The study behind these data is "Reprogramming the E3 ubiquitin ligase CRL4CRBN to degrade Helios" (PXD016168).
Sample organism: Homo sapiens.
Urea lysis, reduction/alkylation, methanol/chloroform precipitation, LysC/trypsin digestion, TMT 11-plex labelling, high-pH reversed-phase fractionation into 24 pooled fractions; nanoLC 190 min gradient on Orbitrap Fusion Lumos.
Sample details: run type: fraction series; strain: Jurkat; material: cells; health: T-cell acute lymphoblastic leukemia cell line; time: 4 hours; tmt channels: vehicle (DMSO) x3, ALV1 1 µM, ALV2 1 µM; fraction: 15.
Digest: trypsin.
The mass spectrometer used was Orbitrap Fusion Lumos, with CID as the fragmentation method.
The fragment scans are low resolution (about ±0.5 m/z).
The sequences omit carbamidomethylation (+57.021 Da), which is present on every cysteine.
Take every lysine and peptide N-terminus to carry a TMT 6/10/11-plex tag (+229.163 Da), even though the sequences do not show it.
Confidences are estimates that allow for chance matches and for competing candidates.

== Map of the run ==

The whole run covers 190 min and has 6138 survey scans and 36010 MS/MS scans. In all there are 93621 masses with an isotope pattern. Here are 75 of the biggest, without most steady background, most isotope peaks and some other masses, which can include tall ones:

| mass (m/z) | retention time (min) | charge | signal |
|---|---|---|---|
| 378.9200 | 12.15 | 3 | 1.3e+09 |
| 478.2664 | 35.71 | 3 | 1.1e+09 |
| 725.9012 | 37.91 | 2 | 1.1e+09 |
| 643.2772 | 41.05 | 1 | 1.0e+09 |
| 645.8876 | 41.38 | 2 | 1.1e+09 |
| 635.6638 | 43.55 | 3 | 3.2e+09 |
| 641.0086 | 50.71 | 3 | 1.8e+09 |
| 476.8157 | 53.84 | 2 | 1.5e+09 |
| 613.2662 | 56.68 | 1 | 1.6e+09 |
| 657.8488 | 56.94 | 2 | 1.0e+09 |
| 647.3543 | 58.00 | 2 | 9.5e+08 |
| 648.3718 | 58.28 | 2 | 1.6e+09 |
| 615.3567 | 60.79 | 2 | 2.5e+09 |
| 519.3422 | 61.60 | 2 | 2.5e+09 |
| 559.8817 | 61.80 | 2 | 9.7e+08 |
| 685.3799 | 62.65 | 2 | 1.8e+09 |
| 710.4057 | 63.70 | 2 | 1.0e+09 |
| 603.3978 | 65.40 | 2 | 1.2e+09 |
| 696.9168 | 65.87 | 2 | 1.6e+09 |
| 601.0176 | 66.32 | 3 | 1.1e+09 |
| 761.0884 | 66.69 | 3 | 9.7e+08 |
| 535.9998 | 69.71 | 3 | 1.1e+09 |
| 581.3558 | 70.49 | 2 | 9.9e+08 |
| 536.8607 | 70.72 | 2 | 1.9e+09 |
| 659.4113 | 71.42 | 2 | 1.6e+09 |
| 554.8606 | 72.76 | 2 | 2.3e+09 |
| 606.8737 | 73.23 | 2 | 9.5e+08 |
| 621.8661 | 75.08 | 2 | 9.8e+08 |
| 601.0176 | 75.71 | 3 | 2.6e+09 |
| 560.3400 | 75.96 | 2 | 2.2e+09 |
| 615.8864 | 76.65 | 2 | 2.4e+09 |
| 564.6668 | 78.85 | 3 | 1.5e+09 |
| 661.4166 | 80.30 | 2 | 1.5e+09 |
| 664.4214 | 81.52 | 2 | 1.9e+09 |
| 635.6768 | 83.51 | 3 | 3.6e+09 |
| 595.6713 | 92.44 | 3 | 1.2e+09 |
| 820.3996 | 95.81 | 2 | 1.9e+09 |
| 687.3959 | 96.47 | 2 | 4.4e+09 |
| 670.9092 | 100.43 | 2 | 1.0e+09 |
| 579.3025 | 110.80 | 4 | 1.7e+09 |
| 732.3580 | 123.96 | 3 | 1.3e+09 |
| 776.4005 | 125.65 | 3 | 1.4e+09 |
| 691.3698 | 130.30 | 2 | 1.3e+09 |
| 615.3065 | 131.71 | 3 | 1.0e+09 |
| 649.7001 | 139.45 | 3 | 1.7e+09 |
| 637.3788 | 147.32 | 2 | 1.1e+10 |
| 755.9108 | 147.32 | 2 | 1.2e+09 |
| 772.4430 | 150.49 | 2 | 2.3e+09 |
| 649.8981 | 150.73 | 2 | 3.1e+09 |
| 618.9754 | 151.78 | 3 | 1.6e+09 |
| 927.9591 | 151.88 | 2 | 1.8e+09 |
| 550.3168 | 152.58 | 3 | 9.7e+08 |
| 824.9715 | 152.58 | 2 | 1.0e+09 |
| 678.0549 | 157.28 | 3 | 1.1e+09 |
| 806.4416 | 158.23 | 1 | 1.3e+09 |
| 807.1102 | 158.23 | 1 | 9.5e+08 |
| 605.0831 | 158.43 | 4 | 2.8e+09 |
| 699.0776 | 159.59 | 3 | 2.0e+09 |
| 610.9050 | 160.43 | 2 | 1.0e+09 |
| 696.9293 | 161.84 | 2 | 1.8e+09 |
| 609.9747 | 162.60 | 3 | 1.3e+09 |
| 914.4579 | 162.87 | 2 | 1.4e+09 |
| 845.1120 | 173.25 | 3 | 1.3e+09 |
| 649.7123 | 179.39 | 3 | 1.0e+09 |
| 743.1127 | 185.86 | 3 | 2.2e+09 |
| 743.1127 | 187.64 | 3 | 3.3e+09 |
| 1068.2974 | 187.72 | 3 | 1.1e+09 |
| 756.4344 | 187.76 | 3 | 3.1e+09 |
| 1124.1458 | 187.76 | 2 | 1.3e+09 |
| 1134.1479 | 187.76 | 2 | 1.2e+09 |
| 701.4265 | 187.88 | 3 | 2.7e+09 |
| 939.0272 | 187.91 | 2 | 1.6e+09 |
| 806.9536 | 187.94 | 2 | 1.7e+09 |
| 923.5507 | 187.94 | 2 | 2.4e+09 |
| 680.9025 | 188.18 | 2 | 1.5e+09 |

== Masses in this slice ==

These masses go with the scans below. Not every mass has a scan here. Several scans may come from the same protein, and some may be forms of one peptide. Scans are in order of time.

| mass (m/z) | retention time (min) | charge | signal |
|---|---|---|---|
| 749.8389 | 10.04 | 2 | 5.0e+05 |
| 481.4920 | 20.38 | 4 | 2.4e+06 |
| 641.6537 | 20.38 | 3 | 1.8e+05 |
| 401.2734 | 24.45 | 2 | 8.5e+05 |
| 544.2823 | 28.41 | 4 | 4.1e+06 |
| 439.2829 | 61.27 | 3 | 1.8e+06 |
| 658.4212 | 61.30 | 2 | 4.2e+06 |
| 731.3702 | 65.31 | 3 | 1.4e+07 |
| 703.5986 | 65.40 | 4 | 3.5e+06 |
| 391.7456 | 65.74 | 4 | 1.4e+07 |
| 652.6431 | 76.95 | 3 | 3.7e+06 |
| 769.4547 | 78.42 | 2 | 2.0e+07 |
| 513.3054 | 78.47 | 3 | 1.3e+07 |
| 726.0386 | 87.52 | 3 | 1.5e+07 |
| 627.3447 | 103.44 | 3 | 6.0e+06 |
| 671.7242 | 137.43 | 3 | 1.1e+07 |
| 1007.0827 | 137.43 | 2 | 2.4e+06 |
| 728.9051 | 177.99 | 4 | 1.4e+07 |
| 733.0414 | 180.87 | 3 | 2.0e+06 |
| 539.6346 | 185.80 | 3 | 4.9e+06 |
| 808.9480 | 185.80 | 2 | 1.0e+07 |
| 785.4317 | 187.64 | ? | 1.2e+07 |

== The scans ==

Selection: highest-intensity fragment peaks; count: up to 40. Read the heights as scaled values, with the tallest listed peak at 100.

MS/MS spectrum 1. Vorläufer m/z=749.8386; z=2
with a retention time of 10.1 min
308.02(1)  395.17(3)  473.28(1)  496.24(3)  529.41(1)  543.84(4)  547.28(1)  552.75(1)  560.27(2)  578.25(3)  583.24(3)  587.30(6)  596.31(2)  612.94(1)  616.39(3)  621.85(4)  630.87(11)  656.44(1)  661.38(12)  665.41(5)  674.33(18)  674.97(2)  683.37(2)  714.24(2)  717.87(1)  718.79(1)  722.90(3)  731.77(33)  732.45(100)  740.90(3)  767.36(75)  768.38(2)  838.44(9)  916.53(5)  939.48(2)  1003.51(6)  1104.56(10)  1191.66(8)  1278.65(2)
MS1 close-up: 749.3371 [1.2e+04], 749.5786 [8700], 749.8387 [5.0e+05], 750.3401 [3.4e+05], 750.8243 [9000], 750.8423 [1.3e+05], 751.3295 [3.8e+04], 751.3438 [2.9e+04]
Labelled peaks: y(4) 395.17, y(5) 496.24, y(6) 583.24, y(8) 767.36, y(9) 838.44, y(10) 939.48, b(2) 473.28, b(4) 661.38, b(5) 732.45, b(7) 916.53, b(8) 1003.51, b(9) 1104.56, b(10) 1191.66, b(11) 1278.65, prec-H2O(2+) 740.90, y(8) 13C 768.38
Ranking:
  QDSTAPSSTSSSD - 99%
From: Na(+)/H(+) exchange regulatory cofactor NHE-RF1 (NHERF1, O14745)

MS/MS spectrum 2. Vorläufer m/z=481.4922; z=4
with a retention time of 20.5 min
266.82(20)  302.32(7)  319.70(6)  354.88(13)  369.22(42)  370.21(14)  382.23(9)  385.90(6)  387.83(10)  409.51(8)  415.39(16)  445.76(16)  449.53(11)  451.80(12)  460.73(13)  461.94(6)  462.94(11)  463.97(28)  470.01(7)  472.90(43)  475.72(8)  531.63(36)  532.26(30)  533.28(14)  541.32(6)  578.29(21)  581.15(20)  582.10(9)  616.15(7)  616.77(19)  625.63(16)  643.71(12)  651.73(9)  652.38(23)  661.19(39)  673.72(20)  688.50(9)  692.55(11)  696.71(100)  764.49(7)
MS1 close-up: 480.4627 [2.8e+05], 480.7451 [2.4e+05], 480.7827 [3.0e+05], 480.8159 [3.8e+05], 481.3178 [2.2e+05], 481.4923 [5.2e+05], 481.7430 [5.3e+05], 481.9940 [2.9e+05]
Labelled peaks: y(3) 369.22, y(4) 532.26, y(4)(2+) 266.82, y(5)(2+) 302.32, y(8)(2+) 462.94, y(9)(2+) 531.63, y(10)(3+) 387.83, y(12)(3+) 449.53, b(2) 415.39, b(3) 578.29, b(9)(2+) 625.63, b(10)(2+) 661.19, b(11)(2+) 696.71, y(3) 13C 370.21, y(4) 13C 533.28
Ranking:
  QGYNAVHYSAAYGHR - 99%
From: Serine/threonine-protein phosphatase 6 regulatory ankyrin repeat subunit A (ANKRD28, O15084)

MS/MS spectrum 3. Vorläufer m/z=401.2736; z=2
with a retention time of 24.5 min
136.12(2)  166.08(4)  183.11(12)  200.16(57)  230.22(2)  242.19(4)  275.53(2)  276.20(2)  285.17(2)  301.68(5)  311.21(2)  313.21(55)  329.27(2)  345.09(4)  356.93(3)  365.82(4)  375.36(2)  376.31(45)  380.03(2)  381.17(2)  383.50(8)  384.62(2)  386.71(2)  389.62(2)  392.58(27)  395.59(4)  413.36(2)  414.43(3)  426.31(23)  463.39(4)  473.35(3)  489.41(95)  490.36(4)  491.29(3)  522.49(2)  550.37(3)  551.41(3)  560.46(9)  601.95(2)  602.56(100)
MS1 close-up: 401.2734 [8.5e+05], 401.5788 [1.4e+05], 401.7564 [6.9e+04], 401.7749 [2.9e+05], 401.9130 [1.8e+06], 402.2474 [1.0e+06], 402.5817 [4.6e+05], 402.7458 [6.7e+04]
Labelled peaks: -
Ranking: none found

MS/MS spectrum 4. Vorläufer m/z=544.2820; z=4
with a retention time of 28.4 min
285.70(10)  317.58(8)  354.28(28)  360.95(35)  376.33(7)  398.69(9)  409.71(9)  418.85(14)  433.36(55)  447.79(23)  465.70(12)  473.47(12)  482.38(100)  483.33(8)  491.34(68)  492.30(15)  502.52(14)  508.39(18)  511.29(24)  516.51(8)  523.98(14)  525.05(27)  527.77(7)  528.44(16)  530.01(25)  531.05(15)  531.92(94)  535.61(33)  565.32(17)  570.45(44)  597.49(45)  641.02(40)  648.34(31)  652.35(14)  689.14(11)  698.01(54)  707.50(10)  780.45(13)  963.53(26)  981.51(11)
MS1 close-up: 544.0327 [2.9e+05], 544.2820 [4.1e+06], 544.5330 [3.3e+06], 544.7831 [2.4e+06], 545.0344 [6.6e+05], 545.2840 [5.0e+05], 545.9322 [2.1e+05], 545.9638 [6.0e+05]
Labelled peaks: y(1) 376.33, y(2) 433.36, y(3) 570.45, y(3)(2+) 285.70, y(4) 707.50, y(4)(2+) 354.28, y(5)(2+) 418.85, y(7)(3+) 360.95, y(8)(2+) 597.49, y(8)(3+) 398.69, y(9)(2+) 641.02, y(10)(2+) 698.01, y(10)(3+) 465.70, y(11)(3+) 508.39, b(3) 565.32, b(4) 652.35, b(5) 780.45, b(7) 981.51, b(7)(2+) 491.34, b(7)-H2O 963.53, b(7)-H2O(2+) 482.38
Ranking:
  M(ox)STSQNSIPFEHHGK - 99%
From: Isoform 2 of Casein kinase I isoform delta (CSNK1D, P48730-2)

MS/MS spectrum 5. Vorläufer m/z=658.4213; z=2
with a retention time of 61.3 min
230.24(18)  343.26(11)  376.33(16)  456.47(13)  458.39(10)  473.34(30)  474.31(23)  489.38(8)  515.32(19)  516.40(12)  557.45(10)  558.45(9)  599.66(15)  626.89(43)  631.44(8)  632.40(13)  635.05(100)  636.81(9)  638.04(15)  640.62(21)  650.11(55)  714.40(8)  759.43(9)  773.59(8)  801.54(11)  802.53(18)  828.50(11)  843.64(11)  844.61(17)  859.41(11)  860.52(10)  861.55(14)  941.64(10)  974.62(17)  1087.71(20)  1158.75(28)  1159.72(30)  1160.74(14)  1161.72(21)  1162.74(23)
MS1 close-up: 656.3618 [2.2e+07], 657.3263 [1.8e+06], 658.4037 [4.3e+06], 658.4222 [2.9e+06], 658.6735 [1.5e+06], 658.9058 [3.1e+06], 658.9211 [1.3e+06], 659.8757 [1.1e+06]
Labelled peaks: y(1) 376.33, y(2) 473.34, y(4) 631.44, y(5) 759.43, b(1) 343.26, b(2) 456.47, b(3) 557.45, b(6) 843.64
Ranking:
  LLTQSAPK - 99%
From: Zinc finger and SCAN domain-containing protein 29 (ZSCAN29, Q8IWY8)

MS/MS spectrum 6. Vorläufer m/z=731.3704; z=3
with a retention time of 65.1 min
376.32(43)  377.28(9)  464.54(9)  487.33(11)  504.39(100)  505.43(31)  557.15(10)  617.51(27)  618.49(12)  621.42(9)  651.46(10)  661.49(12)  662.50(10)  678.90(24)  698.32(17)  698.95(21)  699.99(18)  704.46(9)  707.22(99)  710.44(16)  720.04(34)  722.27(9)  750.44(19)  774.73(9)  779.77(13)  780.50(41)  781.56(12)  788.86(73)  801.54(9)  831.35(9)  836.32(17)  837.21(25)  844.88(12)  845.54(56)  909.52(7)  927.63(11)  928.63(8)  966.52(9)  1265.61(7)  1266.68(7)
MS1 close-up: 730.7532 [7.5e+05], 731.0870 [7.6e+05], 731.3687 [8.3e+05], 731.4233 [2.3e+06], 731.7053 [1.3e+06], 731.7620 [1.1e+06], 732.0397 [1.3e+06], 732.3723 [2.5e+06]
Labelled peaks: y(1) 376.32, y(2) 504.39, y(3) 617.51, y(4) 780.50, y(5) 927.63, y(5)(2+) 464.54, y(7)(2+) 557.15, y(10)(2+) 722.27, b(3) 621.42, b(4) 750.44, b(6) 966.52, b(9) 1265.61, b(10)(2+) 707.22, b(12)(2+) 844.88, y(2)-NH3 487.33, y(1) 13C 377.28, y(2) 13C 505.43, y(3) 13C 618.49, y(4) 13C 781.56
Ranking:
  EYVESENGQM(ox)YIQK - 99%
From: Protein kinase C theta type (PRKCQ, Q04759)

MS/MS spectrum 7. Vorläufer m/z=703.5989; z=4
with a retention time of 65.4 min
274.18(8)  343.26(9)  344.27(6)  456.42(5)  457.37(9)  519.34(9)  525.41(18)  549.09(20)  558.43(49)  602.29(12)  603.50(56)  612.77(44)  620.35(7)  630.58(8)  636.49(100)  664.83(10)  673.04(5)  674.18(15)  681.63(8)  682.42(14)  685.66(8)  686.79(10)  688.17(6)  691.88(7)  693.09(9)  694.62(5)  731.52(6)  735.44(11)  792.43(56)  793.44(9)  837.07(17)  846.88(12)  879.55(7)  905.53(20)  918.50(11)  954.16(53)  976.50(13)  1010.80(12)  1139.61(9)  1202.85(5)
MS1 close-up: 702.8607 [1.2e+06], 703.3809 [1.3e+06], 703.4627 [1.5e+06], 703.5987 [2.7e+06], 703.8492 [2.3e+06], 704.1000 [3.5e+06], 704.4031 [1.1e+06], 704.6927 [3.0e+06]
Labelled peaks: y(2) 274.18, y(5) 620.35, y(6) 735.44, y(7) 792.43, y(8) 905.53, y(9) 976.50, y(10) 1139.61, b(13)(2+) 837.07, b(13)(3+) 558.43, b(14)(2+) 918.50, b(14)(3+) 612.77, b(15)(2+) 954.16, b(15)(3+) 636.49, b(16)(2+) 1010.80, b(16)(3+) 674.18, b(17)(3+) 693.09, b(18)(3+) 731.52, b(21)(3+) 846.88, y(5)-H2O 602.29, b(7)(2+) or b(12)(3+) 525.41, y(7) 13C 793.44
Ranking:
  VNEHLQVEGHSNVYAIGDCADVR - 90%
From: Ferroptosis suppressor protein 1 (AIFM2, Q9BRQ8)

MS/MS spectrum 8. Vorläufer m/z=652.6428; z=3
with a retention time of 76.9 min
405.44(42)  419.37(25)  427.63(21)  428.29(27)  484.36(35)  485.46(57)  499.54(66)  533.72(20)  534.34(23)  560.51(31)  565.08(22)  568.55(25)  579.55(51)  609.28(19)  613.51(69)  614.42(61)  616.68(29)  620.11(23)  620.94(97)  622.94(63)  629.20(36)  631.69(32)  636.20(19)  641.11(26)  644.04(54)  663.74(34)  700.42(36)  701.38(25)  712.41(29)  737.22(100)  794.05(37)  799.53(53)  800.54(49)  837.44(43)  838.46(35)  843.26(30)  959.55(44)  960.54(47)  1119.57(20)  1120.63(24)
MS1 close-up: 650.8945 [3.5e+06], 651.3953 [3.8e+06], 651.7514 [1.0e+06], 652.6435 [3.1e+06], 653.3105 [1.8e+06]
Labelled peaks: y(4) 484.36, y(5) 613.51, y(6) 712.41, y(7) 799.53, y(8) 959.55, y(9) 1119.57, y(9)(2+) 560.51, y(10)(2+) 629.20, b(3) 700.42, b(4) 837.44, b(4)(2+) 419.37, b(5)(2+) 499.54, b(6)(2+) 579.55, b(7)(2+) 622.94, b(9)(2+) 737.22, b(11)(2+) 843.26
Ranking:
  YFCHCCSVEIVPR - 99%
From: E3 ubiquitin-protein ligase RNF126 (RNF126, Q9BV68)

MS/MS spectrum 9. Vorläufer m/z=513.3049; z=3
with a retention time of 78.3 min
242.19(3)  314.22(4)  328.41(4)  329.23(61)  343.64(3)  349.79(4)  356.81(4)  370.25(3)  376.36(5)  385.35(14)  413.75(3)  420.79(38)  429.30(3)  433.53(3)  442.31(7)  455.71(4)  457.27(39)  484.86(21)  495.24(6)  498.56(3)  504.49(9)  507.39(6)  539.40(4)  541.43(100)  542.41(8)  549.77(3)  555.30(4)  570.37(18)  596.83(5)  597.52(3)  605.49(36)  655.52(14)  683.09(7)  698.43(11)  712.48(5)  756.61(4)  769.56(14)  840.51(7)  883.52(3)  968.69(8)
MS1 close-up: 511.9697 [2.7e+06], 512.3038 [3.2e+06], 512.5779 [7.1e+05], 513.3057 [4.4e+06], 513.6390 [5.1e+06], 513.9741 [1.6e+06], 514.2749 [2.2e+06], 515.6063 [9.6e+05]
Labelled peaks: y(3) 329.23, y(4) 457.27, y(5) 570.37, y(6) 698.43, y(6)(2+) 349.79, y(8)(2+) 413.75, y(9) 883.52, y(9)(2+) 442.31, y(11)(2+) 555.30, b(2) 429.30, b(4) 655.52, b(5) 712.48, b(7) 840.51, b(7)(2+) 420.79, b(8) 968.69, b(8)(2+) 484.86, b(9)(2+) 541.43, b(10)(2+) 605.49, y(7)(2+) or b(6)(2+) 385.35, b(6) or y(7) 769.56
Ranking:
  AQLLGGAQLQPGR - 99%
From: Protein PAT1 homolog 1 (PATL1, Q86TB9)

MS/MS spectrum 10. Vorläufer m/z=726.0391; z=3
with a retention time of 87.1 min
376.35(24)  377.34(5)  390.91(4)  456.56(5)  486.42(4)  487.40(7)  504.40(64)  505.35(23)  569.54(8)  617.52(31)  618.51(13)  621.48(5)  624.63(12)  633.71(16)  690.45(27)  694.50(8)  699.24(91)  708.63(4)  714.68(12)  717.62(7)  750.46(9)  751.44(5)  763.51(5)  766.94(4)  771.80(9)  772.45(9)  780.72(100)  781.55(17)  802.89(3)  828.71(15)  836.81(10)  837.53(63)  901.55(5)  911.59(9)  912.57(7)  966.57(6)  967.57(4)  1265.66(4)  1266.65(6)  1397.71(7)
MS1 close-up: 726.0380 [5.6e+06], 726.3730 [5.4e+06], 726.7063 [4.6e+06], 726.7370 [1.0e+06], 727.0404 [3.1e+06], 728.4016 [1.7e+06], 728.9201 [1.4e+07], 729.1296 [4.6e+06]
Against scan 6, the neutral mass is about 15.99 Da lighter. Shared peaks include that scan's b(3), b(4), b(6), b(9), y(1), y(2) and y(3). Shifted by that mass, divided by the ion's charge: that scan's b(10)(2+) to 699.24, b(12)(2+) to 836.81, y(5) to 911.59, y(5)(2+) to 456.56.
Labelled peaks: y(1) 376.35, y(2) 504.40, y(3) 617.52, y(4)(2+) 390.91, y(5) 911.59, y(5)(2+) 456.56, b(3) 621.48, b(4) 750.46, b(5) 837.53, b(6) 966.57, b(8)(2+) 569.54, b(9) 1265.66, b(9)(2+) 633.71, b(10)(2+) 699.24, b(12)(2+) 836.81, y(2)-H2O 486.42, y(2)-NH3 487.40, y(4)-NH3 763.51, b(9)-H2O(2+) 624.63, b(11)(2+) or y(4) 780.72, y(1) 13C 377.34, y(2) 13C 505.35, y(3) 13C 618.51, b(4) 13C 751.44, y(5) 13C 912.57, b(6) 13C 967.57
Ranking:
  EYVESENGQMYIQK - 99%
From: Protein kinase C theta type (PRKCQ, Q04759)

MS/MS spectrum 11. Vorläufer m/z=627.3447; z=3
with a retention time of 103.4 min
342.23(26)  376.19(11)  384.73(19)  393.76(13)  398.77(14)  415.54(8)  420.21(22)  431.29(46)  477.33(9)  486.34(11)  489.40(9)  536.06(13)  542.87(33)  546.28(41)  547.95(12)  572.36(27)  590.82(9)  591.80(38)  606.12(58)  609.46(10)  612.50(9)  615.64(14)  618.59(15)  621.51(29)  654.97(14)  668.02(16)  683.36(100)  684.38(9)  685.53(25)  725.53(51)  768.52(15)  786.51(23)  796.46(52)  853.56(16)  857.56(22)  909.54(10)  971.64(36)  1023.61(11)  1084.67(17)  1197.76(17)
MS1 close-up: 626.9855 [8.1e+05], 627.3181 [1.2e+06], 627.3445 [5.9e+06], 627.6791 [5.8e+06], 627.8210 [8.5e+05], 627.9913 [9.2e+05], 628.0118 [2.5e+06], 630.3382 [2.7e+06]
Labelled peaks: y(4) 431.29, y(5) 546.28, y(6) 683.36, y(7) 796.46, y(7)(2+) 398.77, y(8) 909.54, y(9) 1023.61, y(10)(2+) 547.95, y(12)(2+) 654.97, b(3) 572.36, b(4) 685.53, b(5) 786.51, b(6) 857.56, b(7) 971.64, b(7)(2+) 486.34, b(8) 1084.67, b(8)(2+) 542.87, b(9) 1197.76, b(10)(2+) 668.02, b(11)(2+) 725.53, b(14)(2+) 853.56, b(5)-H2O 768.52, b(7)-H2O(2+) 477.33, y(6)(2+) or y(9)(3+) 342.23, prec-H2O(3+) 621.51, y(6) 13C 684.38
Ranking:
  NLDLTANLLHDQGAR - 99%
From: NLR family CARD domain-containing protein 3 (NLRC3, Q7RTR2)

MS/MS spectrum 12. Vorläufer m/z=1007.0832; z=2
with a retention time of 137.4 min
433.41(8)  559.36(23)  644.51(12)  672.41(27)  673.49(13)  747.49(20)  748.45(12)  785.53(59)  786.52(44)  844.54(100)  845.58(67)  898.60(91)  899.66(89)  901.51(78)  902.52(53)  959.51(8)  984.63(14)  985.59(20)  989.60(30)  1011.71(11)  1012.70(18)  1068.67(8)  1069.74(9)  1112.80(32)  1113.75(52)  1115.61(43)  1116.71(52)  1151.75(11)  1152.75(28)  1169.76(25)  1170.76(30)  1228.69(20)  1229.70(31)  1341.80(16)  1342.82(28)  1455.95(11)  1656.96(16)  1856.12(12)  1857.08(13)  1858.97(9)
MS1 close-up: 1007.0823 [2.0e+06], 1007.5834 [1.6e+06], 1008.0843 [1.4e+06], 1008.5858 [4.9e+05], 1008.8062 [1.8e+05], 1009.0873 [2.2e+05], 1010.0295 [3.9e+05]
Labelled peaks: y(2) 433.41, y(5) 747.49, y(6) 844.54, y(7) 901.51, y(9) 1115.61, y(10) 1228.69, y(11) 1341.80, b(4) 559.36, b(5) 672.41, b(6) 785.53, b(7) 898.60, b(8) 1011.71, b(9) 1112.80, b(10) 1169.76, y(8)-H2O 984.63, y(8)-NH3 985.59, b(10)-H2O 1151.75, b(10)-NH3 1152.75, a(5) 644.51, b(5) 13C 673.49, y(5) 13C 748.45, y(6) 13C 845.58, y(7) 13C 902.52
Ranking:
  QGGSILLITGPPGCGK - 99%
From: Cell cycle checkpoint protein RAD17 (RAD17, O75943)

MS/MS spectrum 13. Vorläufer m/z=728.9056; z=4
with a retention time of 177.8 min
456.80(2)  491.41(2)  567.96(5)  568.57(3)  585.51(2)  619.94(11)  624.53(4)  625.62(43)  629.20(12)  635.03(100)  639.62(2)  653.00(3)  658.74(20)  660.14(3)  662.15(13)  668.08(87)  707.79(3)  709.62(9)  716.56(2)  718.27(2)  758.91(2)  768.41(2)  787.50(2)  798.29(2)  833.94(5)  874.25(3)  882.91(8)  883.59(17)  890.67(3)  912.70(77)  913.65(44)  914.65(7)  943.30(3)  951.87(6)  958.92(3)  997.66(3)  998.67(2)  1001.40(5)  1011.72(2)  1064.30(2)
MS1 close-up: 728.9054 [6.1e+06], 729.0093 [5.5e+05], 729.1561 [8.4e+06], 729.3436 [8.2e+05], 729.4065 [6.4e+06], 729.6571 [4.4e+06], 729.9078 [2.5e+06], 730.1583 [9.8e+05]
Labelled peaks: y(6) 716.56, y(8) 912.70, y(9) 1011.72, y(19)(3+) 709.62, b(6) 787.50, b(8) 997.66, b(9)(2+) 567.96, b(10)(2+) 624.53, b(15)(2+) 882.91, b(16)(3+) 635.03, b(17)(3+) 668.08, b(17)-NH3(3+) or b(17)-H2O(3+) 662.15, y(8) 13C 913.65, b(8) 13C 998.67
Ranking:
  DGLGNTPLHLAACTNHVPVITTLLR - 90%
From: Ankyrin repeat domain-containing protein 54 (ANKRD54, Q6NXT1)

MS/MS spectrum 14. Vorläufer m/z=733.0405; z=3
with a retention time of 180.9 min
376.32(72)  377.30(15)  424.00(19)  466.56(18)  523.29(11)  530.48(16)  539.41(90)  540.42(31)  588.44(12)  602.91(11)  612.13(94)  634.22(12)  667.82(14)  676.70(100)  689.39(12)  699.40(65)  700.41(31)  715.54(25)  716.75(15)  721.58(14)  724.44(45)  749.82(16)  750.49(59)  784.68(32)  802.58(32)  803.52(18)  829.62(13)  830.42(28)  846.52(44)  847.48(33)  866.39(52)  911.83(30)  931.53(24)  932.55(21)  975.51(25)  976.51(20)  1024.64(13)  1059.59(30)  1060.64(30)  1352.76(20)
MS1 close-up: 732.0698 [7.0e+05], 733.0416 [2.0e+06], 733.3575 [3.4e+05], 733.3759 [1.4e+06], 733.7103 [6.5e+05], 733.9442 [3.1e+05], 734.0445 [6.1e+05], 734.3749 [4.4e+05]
Labelled peaks: y(1) 376.32, y(2) 539.41, y(3) 699.40, y(4) 846.52, y(4)(2+) 424.00, y(5) 975.51, y(7)(2+) 634.22, b(3) 588.44, b(4) 689.39, b(5) 802.58, b(6) 931.53, b(6)(2+) 466.56, b(7) 1059.59, b(7)(2+) 530.48, b(8)(2+) 612.13, b(9)(2+) 676.70, b(10)(2+) 749.82, b(12)(2+) 911.83, b(8)-H2O(2+) 602.91, y(1) 13C 377.30, y(2) 13C 540.42, y(3) 13C 700.41, b(5) 13C 803.52
Ranking:
  MVQTLEQYEFCYK - 99%
From: Receptor-type tyrosine-protein phosphatase alpha (PTPRA, P18433) (or a close relative)

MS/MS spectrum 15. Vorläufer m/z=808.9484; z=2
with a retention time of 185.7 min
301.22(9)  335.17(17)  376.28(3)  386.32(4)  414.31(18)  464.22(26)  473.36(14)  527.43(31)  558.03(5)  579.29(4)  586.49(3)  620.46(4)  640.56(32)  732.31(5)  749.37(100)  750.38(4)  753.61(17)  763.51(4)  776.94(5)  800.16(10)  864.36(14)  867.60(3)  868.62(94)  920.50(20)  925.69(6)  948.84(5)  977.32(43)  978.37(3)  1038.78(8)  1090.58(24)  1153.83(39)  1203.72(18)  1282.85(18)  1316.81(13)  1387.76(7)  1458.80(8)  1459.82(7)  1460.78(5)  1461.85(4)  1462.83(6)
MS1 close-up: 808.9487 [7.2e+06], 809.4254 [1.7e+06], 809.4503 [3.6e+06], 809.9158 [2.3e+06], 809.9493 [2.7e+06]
Labelled peaks: y(2) 335.17, y(3) 464.22, y(4) 579.29, y(6) 749.37, y(7) 864.36, y(8) 977.32, y(9) 1090.58, y(10) 1203.72, y(11) 1316.81, b(1) 301.22, b(2) 414.31, b(3) 527.43, b(4) 640.56, b(5) 753.61, b(6) 868.62, b(7) 925.69, b(8) 1038.78, b(9) 1153.83, b(10) 1282.85, y(6)-NH3 732.31, a(2) 386.32, prec-H2O(2+) 800.16, y(6) 13C 750.38, y(8) 13C 978.37
Ranking:
  ALLILDGLDECR - 99%
From: NLR family CARD domain-containing protein 3 (NLRC3, Q7RTR2)

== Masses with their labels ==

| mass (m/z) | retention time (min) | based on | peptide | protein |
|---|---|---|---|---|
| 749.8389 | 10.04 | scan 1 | QDSTAPSSTSSSD | NHERF1 |
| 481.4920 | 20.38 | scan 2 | QGYNAVHYSAAYGHR | ANKRD28 |
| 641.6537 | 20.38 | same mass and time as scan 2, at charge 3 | QGYNAVHYSAAYGHR | ANKRD28 |
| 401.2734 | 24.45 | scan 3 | unknown | - |
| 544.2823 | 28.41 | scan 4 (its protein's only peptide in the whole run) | M(ox)STSQNSIPFEHHGK | CSNK1D (rests on one peptide) |
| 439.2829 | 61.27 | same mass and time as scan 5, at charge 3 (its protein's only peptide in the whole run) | LLTQSAPK | ZSCAN29 (rests on one peptide) |
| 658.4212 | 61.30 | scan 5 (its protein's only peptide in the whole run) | LLTQSAPK | ZSCAN29 (rests on one peptide) |
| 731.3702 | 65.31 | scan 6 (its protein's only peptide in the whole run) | EYVESENGQM(ox)YIQK | PRKCQ (rests on one peptide) |
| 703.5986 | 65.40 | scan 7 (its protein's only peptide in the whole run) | VNEHLQVEGHSNVYAIGDCADVR | AIFM2 (rests on one peptide) |
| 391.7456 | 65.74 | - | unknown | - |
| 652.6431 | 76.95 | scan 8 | YFCHCCSVEIVPR | RNF126 |
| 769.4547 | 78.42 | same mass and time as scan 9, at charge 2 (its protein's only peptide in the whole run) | AQLLGGAQLQPGR | PATL1 (rests on one peptide) |
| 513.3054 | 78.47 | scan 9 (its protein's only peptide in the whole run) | AQLLGGAQLQPGR | PATL1 (rests on one peptide) |
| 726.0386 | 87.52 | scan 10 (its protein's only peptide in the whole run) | EYVESENGQMYIQK | PRKCQ (rests on one peptide) |
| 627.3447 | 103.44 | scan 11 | NLDLTANLLHDQGAR | NLRC3 |
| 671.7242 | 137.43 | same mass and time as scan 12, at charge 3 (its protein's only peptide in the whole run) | QGGSILLITGPPGCGK | RAD17 (rests on one peptide) |
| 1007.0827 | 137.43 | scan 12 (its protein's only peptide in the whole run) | QGGSILLITGPPGCGK | RAD17 (rests on one peptide) |
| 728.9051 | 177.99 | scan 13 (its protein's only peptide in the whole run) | DGLGNTPLHLAACTNHVPVITTLLR | ANKRD54 (rests on one peptide) |
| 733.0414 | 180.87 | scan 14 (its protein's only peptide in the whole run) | MVQTLEQYEFCYK | PTPRA (or a close relative) (rests on one peptide) |
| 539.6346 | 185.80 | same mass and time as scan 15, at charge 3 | ALLILDGLDECR | NLRC3 |
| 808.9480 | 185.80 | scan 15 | ALLILDGLDECR | NLRC3 |
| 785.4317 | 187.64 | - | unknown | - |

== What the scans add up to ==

- Scans 11 and 15: 2 peptides of NLR family CARD domain-containing protein 3 (NLRC3, Q7RTR2). These scans cover residues 214-225 and 866-880 of its 1065 residues.